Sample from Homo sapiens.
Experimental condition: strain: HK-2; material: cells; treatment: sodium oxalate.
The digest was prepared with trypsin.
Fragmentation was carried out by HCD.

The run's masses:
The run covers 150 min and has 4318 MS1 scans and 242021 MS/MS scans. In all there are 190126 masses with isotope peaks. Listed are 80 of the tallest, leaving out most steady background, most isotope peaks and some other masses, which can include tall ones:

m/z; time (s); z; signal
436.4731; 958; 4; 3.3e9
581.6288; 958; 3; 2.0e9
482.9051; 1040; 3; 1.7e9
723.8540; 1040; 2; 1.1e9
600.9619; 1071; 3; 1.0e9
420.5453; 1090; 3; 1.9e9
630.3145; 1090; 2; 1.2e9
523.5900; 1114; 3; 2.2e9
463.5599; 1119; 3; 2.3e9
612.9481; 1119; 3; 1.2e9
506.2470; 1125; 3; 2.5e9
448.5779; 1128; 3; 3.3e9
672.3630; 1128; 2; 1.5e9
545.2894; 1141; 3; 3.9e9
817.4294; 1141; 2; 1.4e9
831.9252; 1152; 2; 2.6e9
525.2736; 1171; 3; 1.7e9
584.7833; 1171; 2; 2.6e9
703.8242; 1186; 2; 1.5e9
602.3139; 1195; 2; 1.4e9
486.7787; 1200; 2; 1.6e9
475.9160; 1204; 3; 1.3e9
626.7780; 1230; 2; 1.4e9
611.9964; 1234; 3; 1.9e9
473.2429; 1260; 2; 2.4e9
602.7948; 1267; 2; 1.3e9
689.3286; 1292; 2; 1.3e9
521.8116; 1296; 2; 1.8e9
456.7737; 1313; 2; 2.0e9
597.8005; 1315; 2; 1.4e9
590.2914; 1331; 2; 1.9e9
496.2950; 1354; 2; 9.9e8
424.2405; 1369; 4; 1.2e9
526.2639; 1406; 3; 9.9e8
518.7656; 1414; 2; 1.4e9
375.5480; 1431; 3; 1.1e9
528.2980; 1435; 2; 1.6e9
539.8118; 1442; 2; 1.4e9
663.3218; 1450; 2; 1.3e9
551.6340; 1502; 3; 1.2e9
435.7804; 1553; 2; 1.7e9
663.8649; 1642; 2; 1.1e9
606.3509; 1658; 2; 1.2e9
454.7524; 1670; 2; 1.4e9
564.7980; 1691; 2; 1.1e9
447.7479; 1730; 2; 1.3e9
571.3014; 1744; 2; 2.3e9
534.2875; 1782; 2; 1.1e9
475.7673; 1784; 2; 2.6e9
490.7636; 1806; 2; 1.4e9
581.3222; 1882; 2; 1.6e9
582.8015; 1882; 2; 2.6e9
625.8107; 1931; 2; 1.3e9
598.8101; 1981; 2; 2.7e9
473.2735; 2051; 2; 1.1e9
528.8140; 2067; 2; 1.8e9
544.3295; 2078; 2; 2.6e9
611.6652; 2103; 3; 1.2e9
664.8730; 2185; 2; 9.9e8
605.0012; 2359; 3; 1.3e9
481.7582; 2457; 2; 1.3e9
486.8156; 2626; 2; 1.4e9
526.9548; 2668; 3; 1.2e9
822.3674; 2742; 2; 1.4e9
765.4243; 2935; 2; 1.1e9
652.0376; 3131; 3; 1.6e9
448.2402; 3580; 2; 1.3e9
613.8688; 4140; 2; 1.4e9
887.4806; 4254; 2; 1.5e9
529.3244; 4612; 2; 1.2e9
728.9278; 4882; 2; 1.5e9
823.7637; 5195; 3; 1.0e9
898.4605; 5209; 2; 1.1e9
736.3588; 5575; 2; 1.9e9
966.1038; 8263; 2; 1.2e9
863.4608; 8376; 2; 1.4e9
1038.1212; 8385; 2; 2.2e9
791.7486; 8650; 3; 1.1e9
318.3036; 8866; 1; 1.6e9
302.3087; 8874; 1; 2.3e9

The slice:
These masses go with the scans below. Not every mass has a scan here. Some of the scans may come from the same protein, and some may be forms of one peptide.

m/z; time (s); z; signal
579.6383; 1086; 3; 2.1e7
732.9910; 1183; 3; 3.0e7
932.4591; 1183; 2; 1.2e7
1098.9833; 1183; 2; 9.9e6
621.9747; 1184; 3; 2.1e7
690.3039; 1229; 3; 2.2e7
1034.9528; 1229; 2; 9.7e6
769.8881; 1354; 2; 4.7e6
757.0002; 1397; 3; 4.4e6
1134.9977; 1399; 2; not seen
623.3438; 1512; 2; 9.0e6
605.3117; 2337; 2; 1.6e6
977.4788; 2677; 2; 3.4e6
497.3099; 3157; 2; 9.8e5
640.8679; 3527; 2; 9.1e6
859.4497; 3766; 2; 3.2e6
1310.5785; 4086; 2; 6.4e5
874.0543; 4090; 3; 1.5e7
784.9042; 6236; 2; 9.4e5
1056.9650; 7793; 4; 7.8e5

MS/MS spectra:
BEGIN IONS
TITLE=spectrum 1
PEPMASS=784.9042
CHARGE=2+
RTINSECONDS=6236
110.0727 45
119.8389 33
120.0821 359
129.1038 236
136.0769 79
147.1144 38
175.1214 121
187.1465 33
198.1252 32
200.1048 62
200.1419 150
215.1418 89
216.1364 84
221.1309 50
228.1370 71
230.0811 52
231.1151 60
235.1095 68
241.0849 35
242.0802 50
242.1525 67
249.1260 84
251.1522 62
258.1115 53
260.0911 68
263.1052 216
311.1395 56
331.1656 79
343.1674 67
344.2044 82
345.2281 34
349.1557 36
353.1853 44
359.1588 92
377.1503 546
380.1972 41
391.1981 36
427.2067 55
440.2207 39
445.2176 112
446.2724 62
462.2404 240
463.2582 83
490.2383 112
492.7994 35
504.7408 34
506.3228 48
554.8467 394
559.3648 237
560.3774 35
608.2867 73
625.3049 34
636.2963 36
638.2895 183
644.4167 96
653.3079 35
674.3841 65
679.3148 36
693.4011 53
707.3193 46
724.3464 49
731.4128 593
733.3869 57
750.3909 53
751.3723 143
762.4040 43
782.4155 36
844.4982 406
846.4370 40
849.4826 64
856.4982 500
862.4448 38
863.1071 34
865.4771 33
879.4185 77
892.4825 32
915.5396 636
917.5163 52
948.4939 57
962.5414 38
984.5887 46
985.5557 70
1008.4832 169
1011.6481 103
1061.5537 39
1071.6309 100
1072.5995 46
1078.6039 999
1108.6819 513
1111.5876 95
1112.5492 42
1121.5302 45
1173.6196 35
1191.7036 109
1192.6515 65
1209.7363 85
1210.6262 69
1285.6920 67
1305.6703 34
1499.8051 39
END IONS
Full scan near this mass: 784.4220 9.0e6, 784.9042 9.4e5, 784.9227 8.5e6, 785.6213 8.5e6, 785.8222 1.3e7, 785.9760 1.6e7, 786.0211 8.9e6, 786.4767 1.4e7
Best candidate: no peptide assigned

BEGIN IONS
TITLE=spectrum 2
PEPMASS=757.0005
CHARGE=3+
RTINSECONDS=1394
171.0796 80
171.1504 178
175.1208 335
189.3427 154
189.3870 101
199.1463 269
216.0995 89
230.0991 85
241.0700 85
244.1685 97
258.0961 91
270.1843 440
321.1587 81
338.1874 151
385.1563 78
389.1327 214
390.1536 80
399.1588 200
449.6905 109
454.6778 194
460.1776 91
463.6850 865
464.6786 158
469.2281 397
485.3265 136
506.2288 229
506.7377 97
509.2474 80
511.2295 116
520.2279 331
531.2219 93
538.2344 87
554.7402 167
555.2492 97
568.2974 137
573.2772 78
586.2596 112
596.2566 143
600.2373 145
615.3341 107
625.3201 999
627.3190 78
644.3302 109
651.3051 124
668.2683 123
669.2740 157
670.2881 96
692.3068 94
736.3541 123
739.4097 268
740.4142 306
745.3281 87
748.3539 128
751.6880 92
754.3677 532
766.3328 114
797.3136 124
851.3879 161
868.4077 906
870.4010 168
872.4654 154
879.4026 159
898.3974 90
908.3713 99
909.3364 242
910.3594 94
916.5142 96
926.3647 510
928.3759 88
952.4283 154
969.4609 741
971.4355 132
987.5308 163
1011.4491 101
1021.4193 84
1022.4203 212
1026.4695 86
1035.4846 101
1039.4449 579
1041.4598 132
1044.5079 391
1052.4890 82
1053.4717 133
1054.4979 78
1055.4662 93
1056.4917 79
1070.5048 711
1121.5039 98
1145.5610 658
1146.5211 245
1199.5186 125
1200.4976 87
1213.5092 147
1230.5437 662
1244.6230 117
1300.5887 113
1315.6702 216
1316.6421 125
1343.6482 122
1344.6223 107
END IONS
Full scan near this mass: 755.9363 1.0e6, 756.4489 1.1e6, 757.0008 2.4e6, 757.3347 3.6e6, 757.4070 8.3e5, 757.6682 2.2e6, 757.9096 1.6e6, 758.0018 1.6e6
Best candidate: C[+57.0215]PMAAHEEIC[+57.0215]TTNEGVMYR (confident)
Assignments: 175.12 -> y1, 216.10 -> int. TN, 230.10 -> a2, 258.10 -> b2, 321.16 -> y2-NH3, 338.19 -> y2, 389.13 -> b3, 390.15 -> b7-H2O++, 399.16 -> b7++, 454.68 -> b8-H2O++, 460.18 -> b4, 463.69 -> b8++, 469.23 -> y3, 511.23 -> b9-H2O++, 520.23 -> b9++, 568.30 -> y4, 600.24 -> b10++, 625.32 -> y5, 668.27 -> b6, 736.35 -> y6-H2O, 754.37 -> y6, 797.31 -> b7, 851.39 -> y7-NH3, 868.41 -> y7, 926.36 -> b8, 952.43 -> y8-NH3, 969.46 -> y8, 1011.45 -> a9, 1021.42 -> b9-H2O, 1039.44 -> b9, 1052.49 -> y9-H2O, 1053.47 -> y9-NH3, 1070.50 -> y9, 1213.51 -> y10-NH3, 1230.54 -> y10, 1343.65 -> y11

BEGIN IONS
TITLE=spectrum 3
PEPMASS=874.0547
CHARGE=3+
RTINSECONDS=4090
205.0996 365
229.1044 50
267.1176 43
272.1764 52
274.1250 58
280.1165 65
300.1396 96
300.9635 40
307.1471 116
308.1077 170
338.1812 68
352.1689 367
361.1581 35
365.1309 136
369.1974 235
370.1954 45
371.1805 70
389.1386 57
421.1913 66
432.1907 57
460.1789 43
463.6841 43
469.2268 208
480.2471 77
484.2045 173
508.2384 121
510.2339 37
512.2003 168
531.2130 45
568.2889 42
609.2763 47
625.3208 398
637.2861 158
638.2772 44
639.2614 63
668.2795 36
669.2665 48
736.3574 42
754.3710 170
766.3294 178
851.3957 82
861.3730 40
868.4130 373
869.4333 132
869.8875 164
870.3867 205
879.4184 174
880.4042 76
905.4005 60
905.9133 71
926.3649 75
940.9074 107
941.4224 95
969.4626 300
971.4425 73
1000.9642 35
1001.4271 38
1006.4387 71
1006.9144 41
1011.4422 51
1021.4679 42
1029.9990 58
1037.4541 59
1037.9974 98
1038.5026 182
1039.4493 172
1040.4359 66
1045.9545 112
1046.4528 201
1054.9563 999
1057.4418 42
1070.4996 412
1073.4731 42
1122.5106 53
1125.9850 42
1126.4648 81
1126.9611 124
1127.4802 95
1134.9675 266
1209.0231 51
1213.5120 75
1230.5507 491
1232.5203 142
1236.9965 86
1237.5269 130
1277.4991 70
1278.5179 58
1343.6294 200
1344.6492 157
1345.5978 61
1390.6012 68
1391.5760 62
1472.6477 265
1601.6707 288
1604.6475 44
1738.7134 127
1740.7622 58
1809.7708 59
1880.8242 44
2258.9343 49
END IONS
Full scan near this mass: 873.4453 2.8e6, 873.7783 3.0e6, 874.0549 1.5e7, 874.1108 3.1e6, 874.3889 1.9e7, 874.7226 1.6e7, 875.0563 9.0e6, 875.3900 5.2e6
Relative to scan 2, the neutral mass is about 351.16 Da heavier. Shared peaks include that scan's y2, y3, y4, y5, y7, y8, y9 and y11. Moved by the same mass, divided by the ion's charge: that scan's b8 to 1277.50 (b11 here), b8++ to 639.26 (b11++ here), b9 to 1390.60 (b12 here).
Best candidate: FGFC[+57.0215]PMAAHEEIC[+57.0215]TTNEGVMYR (confident)
Assignments: 205.10 -> b2, 274.13 -> int. IC[+57.0215], 300.14 -> int. PMA, 308.11 -> int. FC[+57.0215], 338.18 -> y2, 352.17 -> b3, 365.13 -> int. GFC[+57.0215], 469.23 -> y3, 484.20 -> a4, 508.24 -> int. PMAAH, 512.20 -> b4, 568.29 -> y4, 625.32 -> y5, 639.26 -> b11++, 736.36 -> y6-H2O, 861.37 -> y14-NH3++, 868.41 -> y7, 869.89 -> y14++, 870.39 -> y14++ isotope, 905.40 -> y15++, 940.91 -> y16++, 969.46 -> y8, 1001.43 -> b9-H2O, 1006.44 -> y17++, 1045.95 -> y18-H2O++, 1046.45 -> y18-NH3++, 1054.96 -> y18++, 1070.50 -> y9, 1125.99 -> y19-H2O++, 1126.46 -> y19-NH3++, 1126.96 -> y19-NH3++ isotope, 1134.97 -> y19++, 1213.51 -> y10-NH3, 1277.50 -> b11, 1343.63 -> y11, 1390.60 -> b12, 1472.65 -> y12, 1601.67 -> y13, 1809.77 -> y15, 1880.82 -> y16

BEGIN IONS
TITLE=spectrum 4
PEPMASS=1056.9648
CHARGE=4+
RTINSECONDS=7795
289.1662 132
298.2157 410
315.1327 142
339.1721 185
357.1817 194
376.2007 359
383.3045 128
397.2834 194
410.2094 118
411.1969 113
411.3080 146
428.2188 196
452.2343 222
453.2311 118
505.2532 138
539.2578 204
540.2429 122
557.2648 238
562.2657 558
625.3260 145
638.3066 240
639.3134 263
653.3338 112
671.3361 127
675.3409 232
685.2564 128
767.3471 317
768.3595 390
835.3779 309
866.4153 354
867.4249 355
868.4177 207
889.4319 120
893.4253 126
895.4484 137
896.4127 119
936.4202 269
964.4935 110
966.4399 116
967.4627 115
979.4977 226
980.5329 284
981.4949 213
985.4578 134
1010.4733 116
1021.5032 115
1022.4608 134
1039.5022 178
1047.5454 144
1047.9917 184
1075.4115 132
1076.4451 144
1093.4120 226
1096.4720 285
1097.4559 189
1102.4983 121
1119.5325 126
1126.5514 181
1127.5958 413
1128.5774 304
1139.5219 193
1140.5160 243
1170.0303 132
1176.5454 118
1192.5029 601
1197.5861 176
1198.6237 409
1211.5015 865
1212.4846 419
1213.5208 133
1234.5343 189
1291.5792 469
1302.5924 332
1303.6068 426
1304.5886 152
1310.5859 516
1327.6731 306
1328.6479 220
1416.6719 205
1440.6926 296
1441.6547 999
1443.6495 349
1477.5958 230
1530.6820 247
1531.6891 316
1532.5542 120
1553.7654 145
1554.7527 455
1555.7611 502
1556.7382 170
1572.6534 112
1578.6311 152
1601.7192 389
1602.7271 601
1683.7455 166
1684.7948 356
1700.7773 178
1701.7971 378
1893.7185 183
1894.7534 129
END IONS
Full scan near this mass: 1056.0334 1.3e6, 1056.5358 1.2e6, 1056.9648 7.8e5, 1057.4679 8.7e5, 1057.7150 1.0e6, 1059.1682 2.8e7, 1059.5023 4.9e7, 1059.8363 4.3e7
Best candidate: C[+39.9949]FDHAAGTSYVVGETWEKPYQGWMMVDC[+57.0215]TC[+57.0215]LGEGSGR (doubtful)
Assignments: 376.20 -> y4, 562.27 -> y6, 675.34 -> y7, 685.26 -> b6, 835.38 -> y8, 936.42 -> y9, 1075.41 -> b10-H2O, 1093.41 -> b10, 1096.47 -> y10, 1192.50 -> b11, 1211.50 -> y11, 1477.60 -> b14, 1572.65 -> y14, 1578.63 -> b15

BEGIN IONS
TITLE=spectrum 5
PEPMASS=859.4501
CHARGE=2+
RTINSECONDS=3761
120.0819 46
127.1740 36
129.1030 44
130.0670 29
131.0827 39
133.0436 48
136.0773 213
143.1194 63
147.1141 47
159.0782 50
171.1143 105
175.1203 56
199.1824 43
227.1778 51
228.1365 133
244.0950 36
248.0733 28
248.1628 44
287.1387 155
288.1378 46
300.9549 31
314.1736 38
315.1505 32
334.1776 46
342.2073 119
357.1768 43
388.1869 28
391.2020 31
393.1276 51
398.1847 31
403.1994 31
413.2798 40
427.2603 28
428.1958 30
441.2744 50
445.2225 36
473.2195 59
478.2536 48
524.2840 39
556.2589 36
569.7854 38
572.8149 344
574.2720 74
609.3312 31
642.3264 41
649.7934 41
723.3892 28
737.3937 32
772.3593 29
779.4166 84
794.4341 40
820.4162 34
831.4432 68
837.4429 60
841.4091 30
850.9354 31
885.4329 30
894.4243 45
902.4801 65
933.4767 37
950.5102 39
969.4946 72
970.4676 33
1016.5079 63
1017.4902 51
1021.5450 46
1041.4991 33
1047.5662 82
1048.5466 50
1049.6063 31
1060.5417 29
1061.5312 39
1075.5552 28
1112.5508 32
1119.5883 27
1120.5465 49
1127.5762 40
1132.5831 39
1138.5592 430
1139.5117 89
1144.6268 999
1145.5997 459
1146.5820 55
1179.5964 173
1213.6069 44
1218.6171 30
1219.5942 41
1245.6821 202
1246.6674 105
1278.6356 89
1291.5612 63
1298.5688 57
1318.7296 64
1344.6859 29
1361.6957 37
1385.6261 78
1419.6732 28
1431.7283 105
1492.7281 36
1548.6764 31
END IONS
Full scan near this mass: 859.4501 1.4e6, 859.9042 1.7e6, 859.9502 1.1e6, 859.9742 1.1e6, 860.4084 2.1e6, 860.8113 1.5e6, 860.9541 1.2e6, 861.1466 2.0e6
Best candidate: SAQWTPPNVQLTGYR (confident)
Assignments: 131.08 -> a2, 136.08 -> immonium Y, 159.08 -> b2, 175.12 -> y1, 287.14 -> b3, 445.22 -> a4, 473.22 -> b4, 478.25 -> y4-H2O, 524.28 -> y9++, 556.26 -> b5-H2O, 572.81 -> y10++, 574.27 -> b5, 609.33 -> y5, 737.39 -> y6, 850.94 -> precursor-NH3++, 933.48 -> y8-NH3, 950.51 -> y8, 1047.57 -> y9, 1127.58 -> y10-NH3, 1144.63 -> y10, 1245.68 -> y11, 1431.73 -> y12

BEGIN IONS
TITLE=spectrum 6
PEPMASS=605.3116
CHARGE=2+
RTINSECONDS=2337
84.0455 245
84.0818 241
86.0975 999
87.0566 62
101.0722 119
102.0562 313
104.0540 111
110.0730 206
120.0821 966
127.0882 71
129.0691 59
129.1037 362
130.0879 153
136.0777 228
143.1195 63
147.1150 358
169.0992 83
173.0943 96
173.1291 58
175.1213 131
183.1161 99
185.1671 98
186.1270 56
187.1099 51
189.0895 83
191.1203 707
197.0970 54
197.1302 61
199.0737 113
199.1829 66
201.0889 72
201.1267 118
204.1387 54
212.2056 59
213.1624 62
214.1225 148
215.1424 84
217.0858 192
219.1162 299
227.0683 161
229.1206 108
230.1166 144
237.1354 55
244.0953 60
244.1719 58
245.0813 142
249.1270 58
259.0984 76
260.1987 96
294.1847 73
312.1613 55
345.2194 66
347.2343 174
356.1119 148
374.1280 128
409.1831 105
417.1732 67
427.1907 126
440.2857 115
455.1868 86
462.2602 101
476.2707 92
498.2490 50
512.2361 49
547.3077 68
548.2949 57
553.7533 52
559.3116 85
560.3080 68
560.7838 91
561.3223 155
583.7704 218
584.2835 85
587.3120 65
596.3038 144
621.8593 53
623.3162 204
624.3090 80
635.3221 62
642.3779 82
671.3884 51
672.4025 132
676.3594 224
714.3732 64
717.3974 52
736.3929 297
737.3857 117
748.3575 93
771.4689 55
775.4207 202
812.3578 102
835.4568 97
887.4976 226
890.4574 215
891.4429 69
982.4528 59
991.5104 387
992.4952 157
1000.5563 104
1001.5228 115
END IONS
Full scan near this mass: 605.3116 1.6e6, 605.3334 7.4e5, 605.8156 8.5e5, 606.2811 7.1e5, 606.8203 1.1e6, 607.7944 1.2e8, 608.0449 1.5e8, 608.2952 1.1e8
Best candidate: AFTDVDVDSIK (confident)
Assignments: 84.08 -> immonium K-NH3, 86.10 -> immonium L/I, 120.08 -> immonium F, 129.10 -> y1-H2O, 130.09 -> y1-NH3, 147.12 -> y1, 191.12 -> a2, 219.12 -> b2, 260.20 -> y2, 347.23 -> y3, 417.17 -> b4-H2O, 462.26 -> y4, 560.78 -> y10-H2O++, 561.32 -> y5, 596.30 -> precursor-H2O++, 676.36 -> y6, 748.36 -> b7, 775.42 -> y7, 890.46 -> y8, 991.51 -> y9

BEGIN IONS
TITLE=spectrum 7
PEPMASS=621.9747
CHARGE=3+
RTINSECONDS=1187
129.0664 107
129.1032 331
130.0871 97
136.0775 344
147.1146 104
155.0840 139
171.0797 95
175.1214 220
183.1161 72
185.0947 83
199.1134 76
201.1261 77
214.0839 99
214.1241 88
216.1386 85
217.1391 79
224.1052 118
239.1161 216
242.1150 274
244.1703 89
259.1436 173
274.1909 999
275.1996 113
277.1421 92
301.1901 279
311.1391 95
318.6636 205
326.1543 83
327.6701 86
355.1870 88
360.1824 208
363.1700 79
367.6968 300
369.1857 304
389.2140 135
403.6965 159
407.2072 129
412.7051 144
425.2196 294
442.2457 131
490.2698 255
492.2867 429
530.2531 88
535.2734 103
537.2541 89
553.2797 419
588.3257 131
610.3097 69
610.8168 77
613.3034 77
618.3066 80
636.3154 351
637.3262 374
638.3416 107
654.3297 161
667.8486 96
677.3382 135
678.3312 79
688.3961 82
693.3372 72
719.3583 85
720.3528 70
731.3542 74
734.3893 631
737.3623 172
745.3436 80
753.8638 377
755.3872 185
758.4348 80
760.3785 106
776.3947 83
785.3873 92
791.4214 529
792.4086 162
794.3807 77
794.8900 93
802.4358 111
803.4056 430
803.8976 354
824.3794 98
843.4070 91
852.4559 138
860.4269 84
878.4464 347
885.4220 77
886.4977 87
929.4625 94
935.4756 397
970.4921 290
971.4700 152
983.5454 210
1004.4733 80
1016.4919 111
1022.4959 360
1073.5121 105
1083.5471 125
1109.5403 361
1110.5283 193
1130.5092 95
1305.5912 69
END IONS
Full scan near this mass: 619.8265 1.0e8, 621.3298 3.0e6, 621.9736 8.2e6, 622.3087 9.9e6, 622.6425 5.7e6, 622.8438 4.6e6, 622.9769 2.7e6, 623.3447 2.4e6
Best candidate: HTSVQTTSSGSGPFTDVR (confident)
Assignments: 155.08 -> int. GP, 175.12 -> y1, 224.11 -> int. SGP-H2O, 239.12 -> b2, 242.12 -> int. SGP, 274.19 -> y2, 277.14 -> b5++, 318.66 -> b6-H2O++, 326.15 -> b3, 327.67 -> b6++, 367.70 -> y6++, 369.19 -> b7-H2O++, 389.21 -> y3, 407.21 -> b4-H2O, 412.71 -> b8-H2O++, 425.22 -> b4, 490.27 -> y4, 535.27 -> b5-H2O, 537.25 -> b11++, 553.28 -> b5, 636.32 -> b6-H2O, 637.33 -> y5, 654.33 -> b6, 720.35 -> y14++, 734.39 -> y6, 737.36 -> b7-H2O, 755.39 -> b7, 791.42 -> y7, 860.43 -> y8-H2O, 878.45 -> y8, 935.48 -> y9, 1004.47 -> y10-H2O, 1022.50 -> y10, 1073.51 -> b11, 1109.54 -> y11, 1130.51 -> b12

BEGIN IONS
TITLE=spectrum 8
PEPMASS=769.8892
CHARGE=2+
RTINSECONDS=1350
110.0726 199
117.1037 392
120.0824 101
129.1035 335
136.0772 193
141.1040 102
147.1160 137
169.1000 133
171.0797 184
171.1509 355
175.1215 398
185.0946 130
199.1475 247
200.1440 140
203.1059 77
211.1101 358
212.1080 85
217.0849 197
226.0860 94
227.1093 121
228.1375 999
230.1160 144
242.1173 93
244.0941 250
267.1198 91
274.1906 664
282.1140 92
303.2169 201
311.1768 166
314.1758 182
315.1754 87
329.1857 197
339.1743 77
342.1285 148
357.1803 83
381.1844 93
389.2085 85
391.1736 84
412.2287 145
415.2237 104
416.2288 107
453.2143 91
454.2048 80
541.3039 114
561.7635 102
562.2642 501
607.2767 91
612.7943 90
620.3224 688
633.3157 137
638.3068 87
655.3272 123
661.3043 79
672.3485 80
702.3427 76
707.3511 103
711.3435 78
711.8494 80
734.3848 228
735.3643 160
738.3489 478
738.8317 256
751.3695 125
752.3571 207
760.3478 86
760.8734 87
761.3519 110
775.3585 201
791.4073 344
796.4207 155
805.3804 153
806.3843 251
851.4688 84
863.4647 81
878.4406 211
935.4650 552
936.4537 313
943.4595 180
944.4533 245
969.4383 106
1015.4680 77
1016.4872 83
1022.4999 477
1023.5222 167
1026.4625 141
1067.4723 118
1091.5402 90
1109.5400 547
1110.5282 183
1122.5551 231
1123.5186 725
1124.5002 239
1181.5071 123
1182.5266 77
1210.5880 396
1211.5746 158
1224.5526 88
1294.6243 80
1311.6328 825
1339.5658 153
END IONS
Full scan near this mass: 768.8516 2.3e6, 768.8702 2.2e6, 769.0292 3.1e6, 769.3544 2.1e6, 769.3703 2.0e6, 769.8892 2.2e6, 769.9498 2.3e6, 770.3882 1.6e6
Compared with scan 7, this peptide measures about 325.14 Da lighter. Recurring here: that scan's y1, y2, y6, y7, y8, y9, y10 and y11. Shifted by that mass: that scan's b5 to 228.14 (b2 here), b6 to 329.19 (b3 here), b12 to 805.38 (b9 here).
Best candidate: VQTTSSGSGPFTDVR (confident)
Assignments: 120.08 -> immonium F, 175.12 -> y1, 200.14 -> a2, 211.11 -> b2-NH3, 228.14 -> b2, 242.12 -> int. SGP, 274.19 -> y2, 311.18 -> b3-H2O, 329.19 -> b3, 412.23 -> b4-H2O, 620.32 -> y5-NH3, 711.34 -> y14-H2O++, 711.85 -> y14-NH3++, 734.38 -> y6, 760.87 -> precursor-H2O++, 791.41 -> y7, 805.38 -> b9, 878.44 -> y8, 935.47 -> y9, 1022.50 -> y10, 1091.54 -> y11-H2O, 1109.54 -> y11, 1210.59 -> y12, 1294.62 -> y13-NH3, 1311.63 -> y13

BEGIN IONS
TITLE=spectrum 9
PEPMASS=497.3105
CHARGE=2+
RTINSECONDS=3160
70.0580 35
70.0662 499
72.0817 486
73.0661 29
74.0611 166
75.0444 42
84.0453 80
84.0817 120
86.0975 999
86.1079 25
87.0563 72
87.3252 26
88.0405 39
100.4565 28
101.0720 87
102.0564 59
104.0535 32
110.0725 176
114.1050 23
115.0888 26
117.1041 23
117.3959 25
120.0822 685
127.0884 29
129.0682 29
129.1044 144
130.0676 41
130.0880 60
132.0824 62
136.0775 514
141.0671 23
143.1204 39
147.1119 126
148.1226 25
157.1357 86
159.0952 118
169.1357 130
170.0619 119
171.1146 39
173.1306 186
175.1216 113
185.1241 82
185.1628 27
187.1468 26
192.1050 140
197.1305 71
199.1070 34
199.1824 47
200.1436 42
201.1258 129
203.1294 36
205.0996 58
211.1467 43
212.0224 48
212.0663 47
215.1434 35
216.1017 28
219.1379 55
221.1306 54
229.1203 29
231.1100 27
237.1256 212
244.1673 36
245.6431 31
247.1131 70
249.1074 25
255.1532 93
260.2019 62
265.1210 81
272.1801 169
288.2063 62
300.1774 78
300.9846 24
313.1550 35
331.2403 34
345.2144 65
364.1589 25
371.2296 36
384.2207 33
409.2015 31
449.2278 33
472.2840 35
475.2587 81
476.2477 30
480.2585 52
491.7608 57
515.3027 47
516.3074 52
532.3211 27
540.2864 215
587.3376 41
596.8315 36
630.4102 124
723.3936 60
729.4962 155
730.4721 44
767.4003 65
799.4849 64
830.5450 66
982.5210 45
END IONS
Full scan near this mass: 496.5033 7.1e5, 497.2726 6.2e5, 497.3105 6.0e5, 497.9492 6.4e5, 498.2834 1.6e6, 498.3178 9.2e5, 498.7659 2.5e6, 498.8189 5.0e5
Best candidate: YTVSLVAIK (leaning)
Assignments: 72.08 -> immonium V, 74.06 -> immonium T, 84.08 -> immonium K-NH3, 86.10 -> immonium L/I, 129.10 -> y1-H2O, 130.09 -> y1-NH3, 136.08 -> immonium Y, 147.11 -> y1, 237.13 -> a2, 247.11 -> b2-H2O, 260.20 -> y2, 265.12 -> b2, 331.24 -> y3, 630.41 -> y6, 729.50 -> y7, 830.55 -> y8

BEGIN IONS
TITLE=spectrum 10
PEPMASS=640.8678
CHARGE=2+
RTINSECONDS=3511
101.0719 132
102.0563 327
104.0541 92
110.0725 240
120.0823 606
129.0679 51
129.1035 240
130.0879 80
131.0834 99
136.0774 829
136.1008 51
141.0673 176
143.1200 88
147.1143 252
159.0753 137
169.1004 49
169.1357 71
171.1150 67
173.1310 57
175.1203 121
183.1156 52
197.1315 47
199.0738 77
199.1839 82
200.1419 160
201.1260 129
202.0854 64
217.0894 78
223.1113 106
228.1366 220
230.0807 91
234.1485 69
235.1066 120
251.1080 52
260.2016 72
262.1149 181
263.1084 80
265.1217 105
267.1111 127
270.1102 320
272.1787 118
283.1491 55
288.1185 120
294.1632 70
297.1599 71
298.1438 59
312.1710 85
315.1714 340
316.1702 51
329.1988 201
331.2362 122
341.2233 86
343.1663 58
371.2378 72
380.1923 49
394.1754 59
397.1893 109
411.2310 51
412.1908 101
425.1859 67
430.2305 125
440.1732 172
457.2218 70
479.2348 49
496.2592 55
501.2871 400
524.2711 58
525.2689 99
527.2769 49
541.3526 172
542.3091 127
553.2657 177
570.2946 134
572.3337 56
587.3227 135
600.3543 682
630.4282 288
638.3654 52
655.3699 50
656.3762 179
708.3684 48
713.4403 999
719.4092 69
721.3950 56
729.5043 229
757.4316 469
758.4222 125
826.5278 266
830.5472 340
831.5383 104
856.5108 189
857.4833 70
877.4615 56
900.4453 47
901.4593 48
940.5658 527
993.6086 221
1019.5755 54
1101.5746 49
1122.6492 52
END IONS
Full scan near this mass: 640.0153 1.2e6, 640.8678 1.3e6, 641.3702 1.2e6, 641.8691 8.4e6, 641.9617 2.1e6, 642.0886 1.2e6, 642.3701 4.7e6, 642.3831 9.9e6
Best candidate: ASEYTVSLVAIK (confident)
Assignments: 102.06 -> immonium E, 129.10 -> y1-H2O, 130.09 -> y1-NH3, 131.08 -> a2, 136.08 -> immonium Y, 141.07 -> b2-H2O, 147.11 -> y1, 159.08 -> b2, 260.20 -> y2, 270.11 -> b3-H2O, 288.12 -> b3, 331.24 -> y3, 630.43 -> y6, 729.50 -> y7, 830.55 -> y8, 993.61 -> y9, 1122.65 -> y10

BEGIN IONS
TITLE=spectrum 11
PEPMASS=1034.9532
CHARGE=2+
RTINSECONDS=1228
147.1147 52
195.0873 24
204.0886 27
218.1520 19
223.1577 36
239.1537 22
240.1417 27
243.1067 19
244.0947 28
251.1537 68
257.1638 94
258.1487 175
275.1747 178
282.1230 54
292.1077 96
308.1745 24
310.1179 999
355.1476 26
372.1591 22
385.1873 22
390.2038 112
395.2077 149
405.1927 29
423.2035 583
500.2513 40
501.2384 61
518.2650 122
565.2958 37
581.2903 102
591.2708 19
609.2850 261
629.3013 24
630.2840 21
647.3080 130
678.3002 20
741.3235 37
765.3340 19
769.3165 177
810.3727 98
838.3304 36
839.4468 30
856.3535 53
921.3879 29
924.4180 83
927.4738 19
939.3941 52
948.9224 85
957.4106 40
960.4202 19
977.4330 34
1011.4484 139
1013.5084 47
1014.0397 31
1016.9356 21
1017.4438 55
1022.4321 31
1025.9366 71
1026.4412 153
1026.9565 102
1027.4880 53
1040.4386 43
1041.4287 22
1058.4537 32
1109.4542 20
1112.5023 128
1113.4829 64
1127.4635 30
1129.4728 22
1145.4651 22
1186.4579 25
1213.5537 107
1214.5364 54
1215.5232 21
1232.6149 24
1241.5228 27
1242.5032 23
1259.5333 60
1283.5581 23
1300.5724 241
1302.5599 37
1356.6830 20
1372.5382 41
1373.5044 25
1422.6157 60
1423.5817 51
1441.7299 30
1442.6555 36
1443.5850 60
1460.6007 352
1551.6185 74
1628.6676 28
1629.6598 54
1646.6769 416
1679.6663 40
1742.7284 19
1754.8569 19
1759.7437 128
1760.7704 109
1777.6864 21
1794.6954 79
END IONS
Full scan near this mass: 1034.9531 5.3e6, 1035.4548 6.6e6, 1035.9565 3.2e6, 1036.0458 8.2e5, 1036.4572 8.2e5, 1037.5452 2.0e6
Best candidate: DGHLWC[+57.0215]STTSNYEQDQK (confident)
Assignments: 147.11 -> y1, 223.16 -> int. HL-CO, 244.09 -> int. QD, 251.15 -> int. HL, 257.16 -> y2-H2O, 258.15 -> y2-NH3, 275.17 -> y2, 282.12 -> a3, 292.11 -> b3-H2O, 308.17 -> int. GHL, 310.12 -> b3, 390.20 -> y3, 395.21 -> a4, 405.19 -> b4-H2O, 423.20 -> b4, 500.25 -> y4-H2O, 501.24 -> y4-NH3, 518.27 -> y4, 581.29 -> a5, 591.27 -> b5-H2O, 609.29 -> b5, 629.30 -> y5-H2O, 630.28 -> y5-NH3, 647.31 -> y5, 741.32 -> a6, 769.32 -> b6, 810.37 -> y6, 838.33 -> b7-H2O, 856.35 -> b7, 924.42 -> y7, 939.39 -> b8-H2O, 948.92 -> y15++, 957.41 -> b8, 977.43 -> y16++, 1011.45 -> y8, 1025.94 -> precursor-H2O++, 1026.44 -> precursor-NH3++, 1040.44 -> b9-H2O, 1058.45 -> b9, 1112.50 -> y9, 1127.46 -> b10-H2O, 1145.47 -> b10, 1213.55 -> y10, 1241.52 -> b11-H2O, 1242.50 -> b11-NH3, 1259.53 -> b11, 1283.56 -> y11-NH3, 1300.57 -> y11, 1422.62 -> b12, 1443.59 -> y12-NH3, 1460.60 -> y12, 1551.62 -> b13, 1628.67 -> y13-H2O, 1629.66 -> y13-NH3, 1646.68 -> y13, 1679.67 -> b14, 1742.73 -> y14-NH3, 1759.74 -> y14, 1777.69 -> b15-NH3, 1794.70 -> b15

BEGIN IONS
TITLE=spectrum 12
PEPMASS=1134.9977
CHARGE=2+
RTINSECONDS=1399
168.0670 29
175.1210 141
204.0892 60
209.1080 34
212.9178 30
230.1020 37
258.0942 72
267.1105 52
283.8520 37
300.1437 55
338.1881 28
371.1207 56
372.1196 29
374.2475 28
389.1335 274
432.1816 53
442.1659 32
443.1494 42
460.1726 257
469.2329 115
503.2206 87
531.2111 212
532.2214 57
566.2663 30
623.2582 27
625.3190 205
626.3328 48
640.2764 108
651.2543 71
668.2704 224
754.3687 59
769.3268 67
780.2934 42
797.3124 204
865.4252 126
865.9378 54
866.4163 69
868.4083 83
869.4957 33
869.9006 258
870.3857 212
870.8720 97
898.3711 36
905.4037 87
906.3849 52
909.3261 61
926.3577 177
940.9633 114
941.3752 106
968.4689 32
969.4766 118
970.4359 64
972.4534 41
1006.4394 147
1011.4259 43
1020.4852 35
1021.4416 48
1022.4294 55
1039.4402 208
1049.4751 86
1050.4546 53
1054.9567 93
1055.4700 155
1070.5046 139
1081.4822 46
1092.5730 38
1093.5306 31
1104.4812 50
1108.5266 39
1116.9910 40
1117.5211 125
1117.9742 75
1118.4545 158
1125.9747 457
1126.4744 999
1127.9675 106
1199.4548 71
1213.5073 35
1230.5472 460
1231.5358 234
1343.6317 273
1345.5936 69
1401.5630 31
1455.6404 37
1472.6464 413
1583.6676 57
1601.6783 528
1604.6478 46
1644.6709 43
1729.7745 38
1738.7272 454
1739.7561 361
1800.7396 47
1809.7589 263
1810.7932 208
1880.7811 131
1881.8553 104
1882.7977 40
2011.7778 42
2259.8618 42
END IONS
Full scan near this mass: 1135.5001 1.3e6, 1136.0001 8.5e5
Same neutral mass as scan 2, at another charge and at about the same time. Shared peaks include scan 2's y2, y3, y5, y6, y7, y9, y10 and y11.
Best candidate: C[+57.0215]PMAAHEEIC[+57.0215]TTNEGVMYR (confident)
Assignments: 175.12 -> y1, 230.10 -> a2, 258.09 -> b2, 267.11 -> int. HE, 338.19 -> y2, 371.12 -> b3-H2O, 389.13 -> b3, 442.17 -> b4-H2O, 460.17 -> b4, 469.23 -> y3, 531.21 -> b5, 625.32 -> y5, 640.28 -> a6, 668.27 -> b6, 754.37 -> y6, 797.31 -> b7, 868.41 -> y7, 869.90 -> y14++, 905.40 -> y15++, 926.36 -> b8, 1006.44 -> y17++, 1021.44 -> b9-H2O, 1039.44 -> b9, 1054.96 -> y18++, 1070.50 -> y9, 1125.97 -> precursor-H2O++, 1126.47 -> precursor-NH3++, 1199.45 -> b10, 1213.51 -> y10-NH3, 1230.55 -> y10, 1343.63 -> y11, 1401.56 -> b12, 1455.64 -> y12-NH3, 1472.65 -> y12, 1583.67 -> y13-H2O, 1601.68 -> y13, 1644.67 -> b14, 1738.73 -> y14, 1800.74 -> b16, 1809.76 -> y15

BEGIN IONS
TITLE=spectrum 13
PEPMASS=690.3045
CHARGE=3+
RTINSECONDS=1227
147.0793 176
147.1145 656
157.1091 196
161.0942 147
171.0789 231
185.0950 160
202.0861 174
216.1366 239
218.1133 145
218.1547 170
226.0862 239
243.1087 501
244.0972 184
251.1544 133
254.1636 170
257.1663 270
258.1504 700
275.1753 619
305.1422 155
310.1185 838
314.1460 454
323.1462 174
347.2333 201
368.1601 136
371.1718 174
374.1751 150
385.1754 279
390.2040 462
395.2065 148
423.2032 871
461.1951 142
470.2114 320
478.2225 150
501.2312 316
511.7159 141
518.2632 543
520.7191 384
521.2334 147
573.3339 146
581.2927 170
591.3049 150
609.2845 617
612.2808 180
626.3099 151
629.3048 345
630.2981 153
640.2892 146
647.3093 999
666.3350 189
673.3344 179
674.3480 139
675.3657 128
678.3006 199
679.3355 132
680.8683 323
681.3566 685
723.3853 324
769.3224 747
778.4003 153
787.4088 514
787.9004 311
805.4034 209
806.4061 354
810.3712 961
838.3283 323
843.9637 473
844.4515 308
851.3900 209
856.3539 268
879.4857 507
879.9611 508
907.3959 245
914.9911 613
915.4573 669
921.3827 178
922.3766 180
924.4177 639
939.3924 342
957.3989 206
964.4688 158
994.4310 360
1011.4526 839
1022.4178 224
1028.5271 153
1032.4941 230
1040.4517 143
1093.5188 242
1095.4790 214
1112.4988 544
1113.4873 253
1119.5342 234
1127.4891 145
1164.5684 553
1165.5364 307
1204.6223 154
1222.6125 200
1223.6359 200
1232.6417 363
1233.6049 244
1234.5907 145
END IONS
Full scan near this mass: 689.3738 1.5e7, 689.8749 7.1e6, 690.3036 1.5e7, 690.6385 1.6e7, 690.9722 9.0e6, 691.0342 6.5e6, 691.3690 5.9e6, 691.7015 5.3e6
The same neutral mass as scan 11, in a different charge state and at about the same time. Shared peaks include that scan's y2, y3, y4, y5, y6, y7, y8 and y9.
Best candidate: DGHLWC[+57.0215]STTSNYEQDQK (confident)
Assignments: 147.11 -> y1, 257.17 -> y2-H2O, 258.15 -> y2-NH3, 275.18 -> y2, 305.14 -> b5++, 310.12 -> b3, 390.20 -> y3, 395.21 -> a4, 423.20 -> b4, 501.23 -> y4-NH3, 518.26 -> y4, 520.72 -> b9-H2O++, 581.29 -> a5, 609.28 -> b5, 647.31 -> y5, 769.32 -> b6, 810.37 -> y6, 856.35 -> b7, 907.40 -> y7-NH3, 924.42 -> y7, 939.39 -> b8-H2O, 957.40 -> b8, 994.43 -> y8-NH3, 1011.45 -> y8, 1095.48 -> y9-NH3, 1112.50 -> y9

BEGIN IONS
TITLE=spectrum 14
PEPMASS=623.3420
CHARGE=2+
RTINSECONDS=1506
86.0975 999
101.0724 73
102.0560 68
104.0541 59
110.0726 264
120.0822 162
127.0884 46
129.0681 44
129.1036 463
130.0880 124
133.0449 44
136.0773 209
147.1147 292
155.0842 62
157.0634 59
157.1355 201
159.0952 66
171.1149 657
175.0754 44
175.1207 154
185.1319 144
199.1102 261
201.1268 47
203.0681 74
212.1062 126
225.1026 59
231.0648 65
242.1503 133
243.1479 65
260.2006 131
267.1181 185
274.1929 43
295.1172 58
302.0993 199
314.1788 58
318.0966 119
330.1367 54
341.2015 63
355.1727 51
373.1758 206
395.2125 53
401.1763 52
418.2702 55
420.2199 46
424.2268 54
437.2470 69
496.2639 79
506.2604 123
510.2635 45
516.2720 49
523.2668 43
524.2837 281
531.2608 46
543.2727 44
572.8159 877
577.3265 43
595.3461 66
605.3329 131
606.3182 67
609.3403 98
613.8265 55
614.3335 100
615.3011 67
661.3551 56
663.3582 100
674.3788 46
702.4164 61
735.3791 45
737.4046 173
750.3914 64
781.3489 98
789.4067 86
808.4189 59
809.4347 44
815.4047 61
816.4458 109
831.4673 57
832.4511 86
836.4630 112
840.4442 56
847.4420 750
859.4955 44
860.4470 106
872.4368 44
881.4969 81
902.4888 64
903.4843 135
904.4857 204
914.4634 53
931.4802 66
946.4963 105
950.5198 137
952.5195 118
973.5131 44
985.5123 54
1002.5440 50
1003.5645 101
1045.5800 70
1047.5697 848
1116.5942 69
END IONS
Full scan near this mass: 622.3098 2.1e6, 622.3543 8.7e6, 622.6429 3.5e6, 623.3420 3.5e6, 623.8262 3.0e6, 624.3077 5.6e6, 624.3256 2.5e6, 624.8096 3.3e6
Relative to scan 5, the neutral mass is about 472.22 Da lighter. The peaks in common include that scan's y1, y5, y6, y8, y9, y9++ and y10++.
Best candidate: TPPNVQLTGYR (confident)
Assignments: 86.10 -> immonium L/I, 101.07 -> immonium Q, 136.08 -> immonium Y, 171.11 -> a2, 175.12 -> y1, 199.11 -> b2, 395.21 -> y3, 496.26 -> y4, 524.28 -> y9++, 572.82 -> y10++, 609.34 -> y5, 614.33 -> precursor-H2O++, 737.40 -> y6, 836.46 -> y7, 950.52 -> y8, 1047.57 -> y9

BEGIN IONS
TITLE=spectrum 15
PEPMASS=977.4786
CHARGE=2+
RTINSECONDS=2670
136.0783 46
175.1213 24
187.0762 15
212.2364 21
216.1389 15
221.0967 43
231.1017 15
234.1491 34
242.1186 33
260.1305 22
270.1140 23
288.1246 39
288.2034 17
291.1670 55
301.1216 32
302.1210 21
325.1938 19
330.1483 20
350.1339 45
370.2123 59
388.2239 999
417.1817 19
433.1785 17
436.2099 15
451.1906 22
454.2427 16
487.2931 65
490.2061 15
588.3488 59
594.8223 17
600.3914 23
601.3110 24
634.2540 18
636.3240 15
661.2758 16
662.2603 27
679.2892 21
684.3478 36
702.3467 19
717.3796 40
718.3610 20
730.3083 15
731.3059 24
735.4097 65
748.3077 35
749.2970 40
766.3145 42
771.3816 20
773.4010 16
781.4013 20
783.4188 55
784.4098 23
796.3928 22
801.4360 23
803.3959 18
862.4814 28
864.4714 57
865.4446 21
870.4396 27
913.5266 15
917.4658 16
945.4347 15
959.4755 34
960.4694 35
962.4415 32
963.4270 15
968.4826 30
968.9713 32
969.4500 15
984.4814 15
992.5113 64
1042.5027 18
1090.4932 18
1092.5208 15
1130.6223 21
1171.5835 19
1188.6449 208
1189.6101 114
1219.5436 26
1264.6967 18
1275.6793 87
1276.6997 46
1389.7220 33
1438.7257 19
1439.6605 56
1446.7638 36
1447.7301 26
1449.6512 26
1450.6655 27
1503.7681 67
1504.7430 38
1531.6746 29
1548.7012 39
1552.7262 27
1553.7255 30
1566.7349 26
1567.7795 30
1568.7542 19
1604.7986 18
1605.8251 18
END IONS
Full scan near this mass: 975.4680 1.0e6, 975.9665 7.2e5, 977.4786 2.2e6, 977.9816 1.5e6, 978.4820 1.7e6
Best candidate: YGETGGNSPVQEFTVPGSK (confident)
Assignments: 136.08 -> immonium Y, 216.14 -> y2-H2O, 221.10 -> b2, 231.10 -> int. ET, 234.15 -> y2, 242.12 -> int. PGS, 270.11 -> int. GET-H2O, 288.12 -> int. GET, 291.17 -> y3, 325.19 -> int. PVQ, 330.15 -> int. TGGN, 350.13 -> b3, 370.21 -> y4-H2O, 388.22 -> y4, 433.18 -> b4-H2O, 451.19 -> b4, 487.29 -> y5, 490.21 -> b5-H2O, 588.35 -> y6, 594.82 -> y11++, 601.31 -> int. PVQEF, 661.28 -> b7-H2O, 662.26 -> b7-NH3, 679.29 -> b7, 735.41 -> y7, 748.31 -> b8-H2O, 749.30 -> b8-NH3, 766.31 -> b8, 864.47 -> y8, 962.44 -> b10, 968.48 -> precursor-H2O++, 968.97 -> precursor-NH3++, 992.51 -> y9, 1090.49 -> b11, 1188.64 -> y11, 1219.54 -> b12, 1275.68 -> y12, 1389.72 -> y13, 1446.76 -> y14, 1449.65 -> b14-H2O, 1450.67 -> b14-H2O isotope, 1503.77 -> y15, 1548.70 -> b15-H2O, 1566.73 -> b15, 1604.80 -> y16

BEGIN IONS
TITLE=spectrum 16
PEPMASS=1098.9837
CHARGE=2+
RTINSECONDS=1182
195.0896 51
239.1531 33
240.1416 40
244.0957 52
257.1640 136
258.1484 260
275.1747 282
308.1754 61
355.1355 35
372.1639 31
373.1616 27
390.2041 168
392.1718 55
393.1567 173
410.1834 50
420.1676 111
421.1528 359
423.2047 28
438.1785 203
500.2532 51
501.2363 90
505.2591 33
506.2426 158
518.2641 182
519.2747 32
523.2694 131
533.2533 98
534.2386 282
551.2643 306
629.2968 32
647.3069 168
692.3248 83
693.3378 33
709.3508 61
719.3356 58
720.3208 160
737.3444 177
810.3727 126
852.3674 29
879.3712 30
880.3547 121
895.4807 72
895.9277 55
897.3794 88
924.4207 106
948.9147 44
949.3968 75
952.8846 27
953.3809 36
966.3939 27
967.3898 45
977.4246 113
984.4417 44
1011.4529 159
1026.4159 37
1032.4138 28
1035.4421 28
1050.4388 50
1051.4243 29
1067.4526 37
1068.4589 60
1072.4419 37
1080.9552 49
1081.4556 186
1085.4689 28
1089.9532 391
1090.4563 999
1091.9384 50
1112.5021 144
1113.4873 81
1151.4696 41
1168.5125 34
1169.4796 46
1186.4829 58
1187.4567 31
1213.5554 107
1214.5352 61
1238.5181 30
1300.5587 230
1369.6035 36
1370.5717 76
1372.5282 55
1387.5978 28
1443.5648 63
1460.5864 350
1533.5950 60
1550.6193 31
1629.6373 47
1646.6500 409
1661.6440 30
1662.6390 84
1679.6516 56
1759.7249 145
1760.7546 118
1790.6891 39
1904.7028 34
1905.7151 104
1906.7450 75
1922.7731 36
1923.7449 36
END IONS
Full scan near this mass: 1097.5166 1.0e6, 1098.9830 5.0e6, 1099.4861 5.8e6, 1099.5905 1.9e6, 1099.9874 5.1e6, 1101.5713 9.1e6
Compared with scan 11, this peptide measures about 128.06 Da heavier. Recurring here: scan 11's y7, y8, y9, y10, y11, y12, y15++ and y16++. Moved by the same mass: scan 11's b3 to 438.18 (b4 here), b4 to 551.26 (b5 here), b5 to 737.34 (b6 here), b6 to 897.38 (b7 here), b8 to 1085.47 (b9 here).
Best candidate: QDGHLWC[+57.0215]STTSNYEQDQK (confident)
Assignments: 195.09 -> int. GH, 244.10 -> b2, 257.16 -> y2-H2O, 258.15 -> y2-NH3, 275.17 -> y2, 308.18 -> int. GHL, 390.20 -> y3, 410.18 -> a4, 420.17 -> b4-H2O, 421.15 -> b4-NH3, 423.20 -> int. DGHL, 438.18 -> b4, 500.25 -> y4-H2O, 501.24 -> y4-NH3, 518.26 -> y4, 523.27 -> a5, 533.25 -> b5-H2O, 534.24 -> b5-NH3, 551.26 -> b5, 629.30 -> y5-H2O, 647.31 -> y5, 709.35 -> a6, 719.34 -> b6-H2O, 720.32 -> b6-NH3, 737.34 -> b6, 810.37 -> y6, 879.37 -> b7-H2O, 880.35 -> b7-NH3, 897.38 -> b7, 924.42 -> y7, 948.91 -> y15++, 952.88 -> b16-H2O++, 953.38 -> b16-NH3++, 966.39 -> b8-H2O, 967.39 -> b8-NH3, 977.42 -> y16++, 1011.45 -> y8, 1026.42 -> y17-NH3++, 1067.45 -> b9-H2O, 1085.47 -> b9, 1089.95 -> precursor-H2O++, 1090.46 -> precursor-NH3++, 1112.50 -> y9, 1168.51 -> b10-H2O, 1169.48 -> b10-NH3, 1186.48 -> b10, 1213.56 -> y10, 1300.56 -> y11, 1370.57 -> b12-NH3, 1387.60 -> b12, 1443.56 -> y12-NH3, 1460.59 -> y12, 1533.60 -> b13-NH3, 1550.62 -> b13, 1629.64 -> y13-NH3, 1662.64 -> b14-NH3, 1790.69 -> b15-NH3, 1905.72 -> b16-NH3, 1922.77 -> b16

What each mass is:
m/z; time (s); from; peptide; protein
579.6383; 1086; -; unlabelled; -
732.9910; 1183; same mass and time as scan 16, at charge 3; QDGHLWC[+57.0215]STTSNYEQDQK; FN1
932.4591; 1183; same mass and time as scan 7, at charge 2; HTSVQTTSSGSGPFTDVR; FN1
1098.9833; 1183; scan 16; QDGHLWC[+57.0215]STTSNYEQDQK; FN1
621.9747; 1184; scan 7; HTSVQTTSSGSGPFTDVR; FN1
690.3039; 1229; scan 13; DGHLWC[+57.0215]STTSNYEQDQK; FN1
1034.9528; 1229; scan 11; DGHLWC[+57.0215]STTSNYEQDQK; FN1
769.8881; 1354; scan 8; VQTTSSGSGPFTDVR; FN1
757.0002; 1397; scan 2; C[+57.0215]PMAAHEEIC[+57.0215]TTNEGVMYR; FN1
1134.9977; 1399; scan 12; C[+57.0215]PMAAHEEIC[+57.0215]TTNEGVMYR; FN1
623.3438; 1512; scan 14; TPPNVQLTGYR; FN1
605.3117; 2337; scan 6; AFTDVDVDSIK; FN1
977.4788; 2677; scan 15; YGETGGNSPVQEFTVPGSK; FN1
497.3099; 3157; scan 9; YTVSLVAIK (uncertain); FN1, if the peptide is right
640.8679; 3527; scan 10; ASEYTVSLVAIK; FN1
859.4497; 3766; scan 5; SAQWTPPNVQLTGYR; FN1
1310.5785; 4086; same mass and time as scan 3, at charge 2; FGFC[+57.0215]PMAAHEEIC[+57.0215]TTNEGVMYR; FN1
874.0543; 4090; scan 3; FGFC[+57.0215]PMAAHEEIC[+57.0215]TTNEGVMYR; FN1
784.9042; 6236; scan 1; unlabelled; -
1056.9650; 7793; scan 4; C[+39.9949]FDHAAGTSYVVGETWEKPYQGWMMVDC[+57.0215]TC[+57.0215]LGEGSGR (only a guess); FN1, if the peptide is right

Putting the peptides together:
- Scans 2, 3, 5, 6, 7, 8, 10, 11, 12, 13, 14, 15 and 16: 11 peptides of Fibronectin (FN1, P02751). These scans cover residues 273-290, 380-397, 458-479, 1059-1070, 1573-1591, 1730-1740 and 1830-1844 of its 2477 residues. Scans 4 and 9 may belong here too.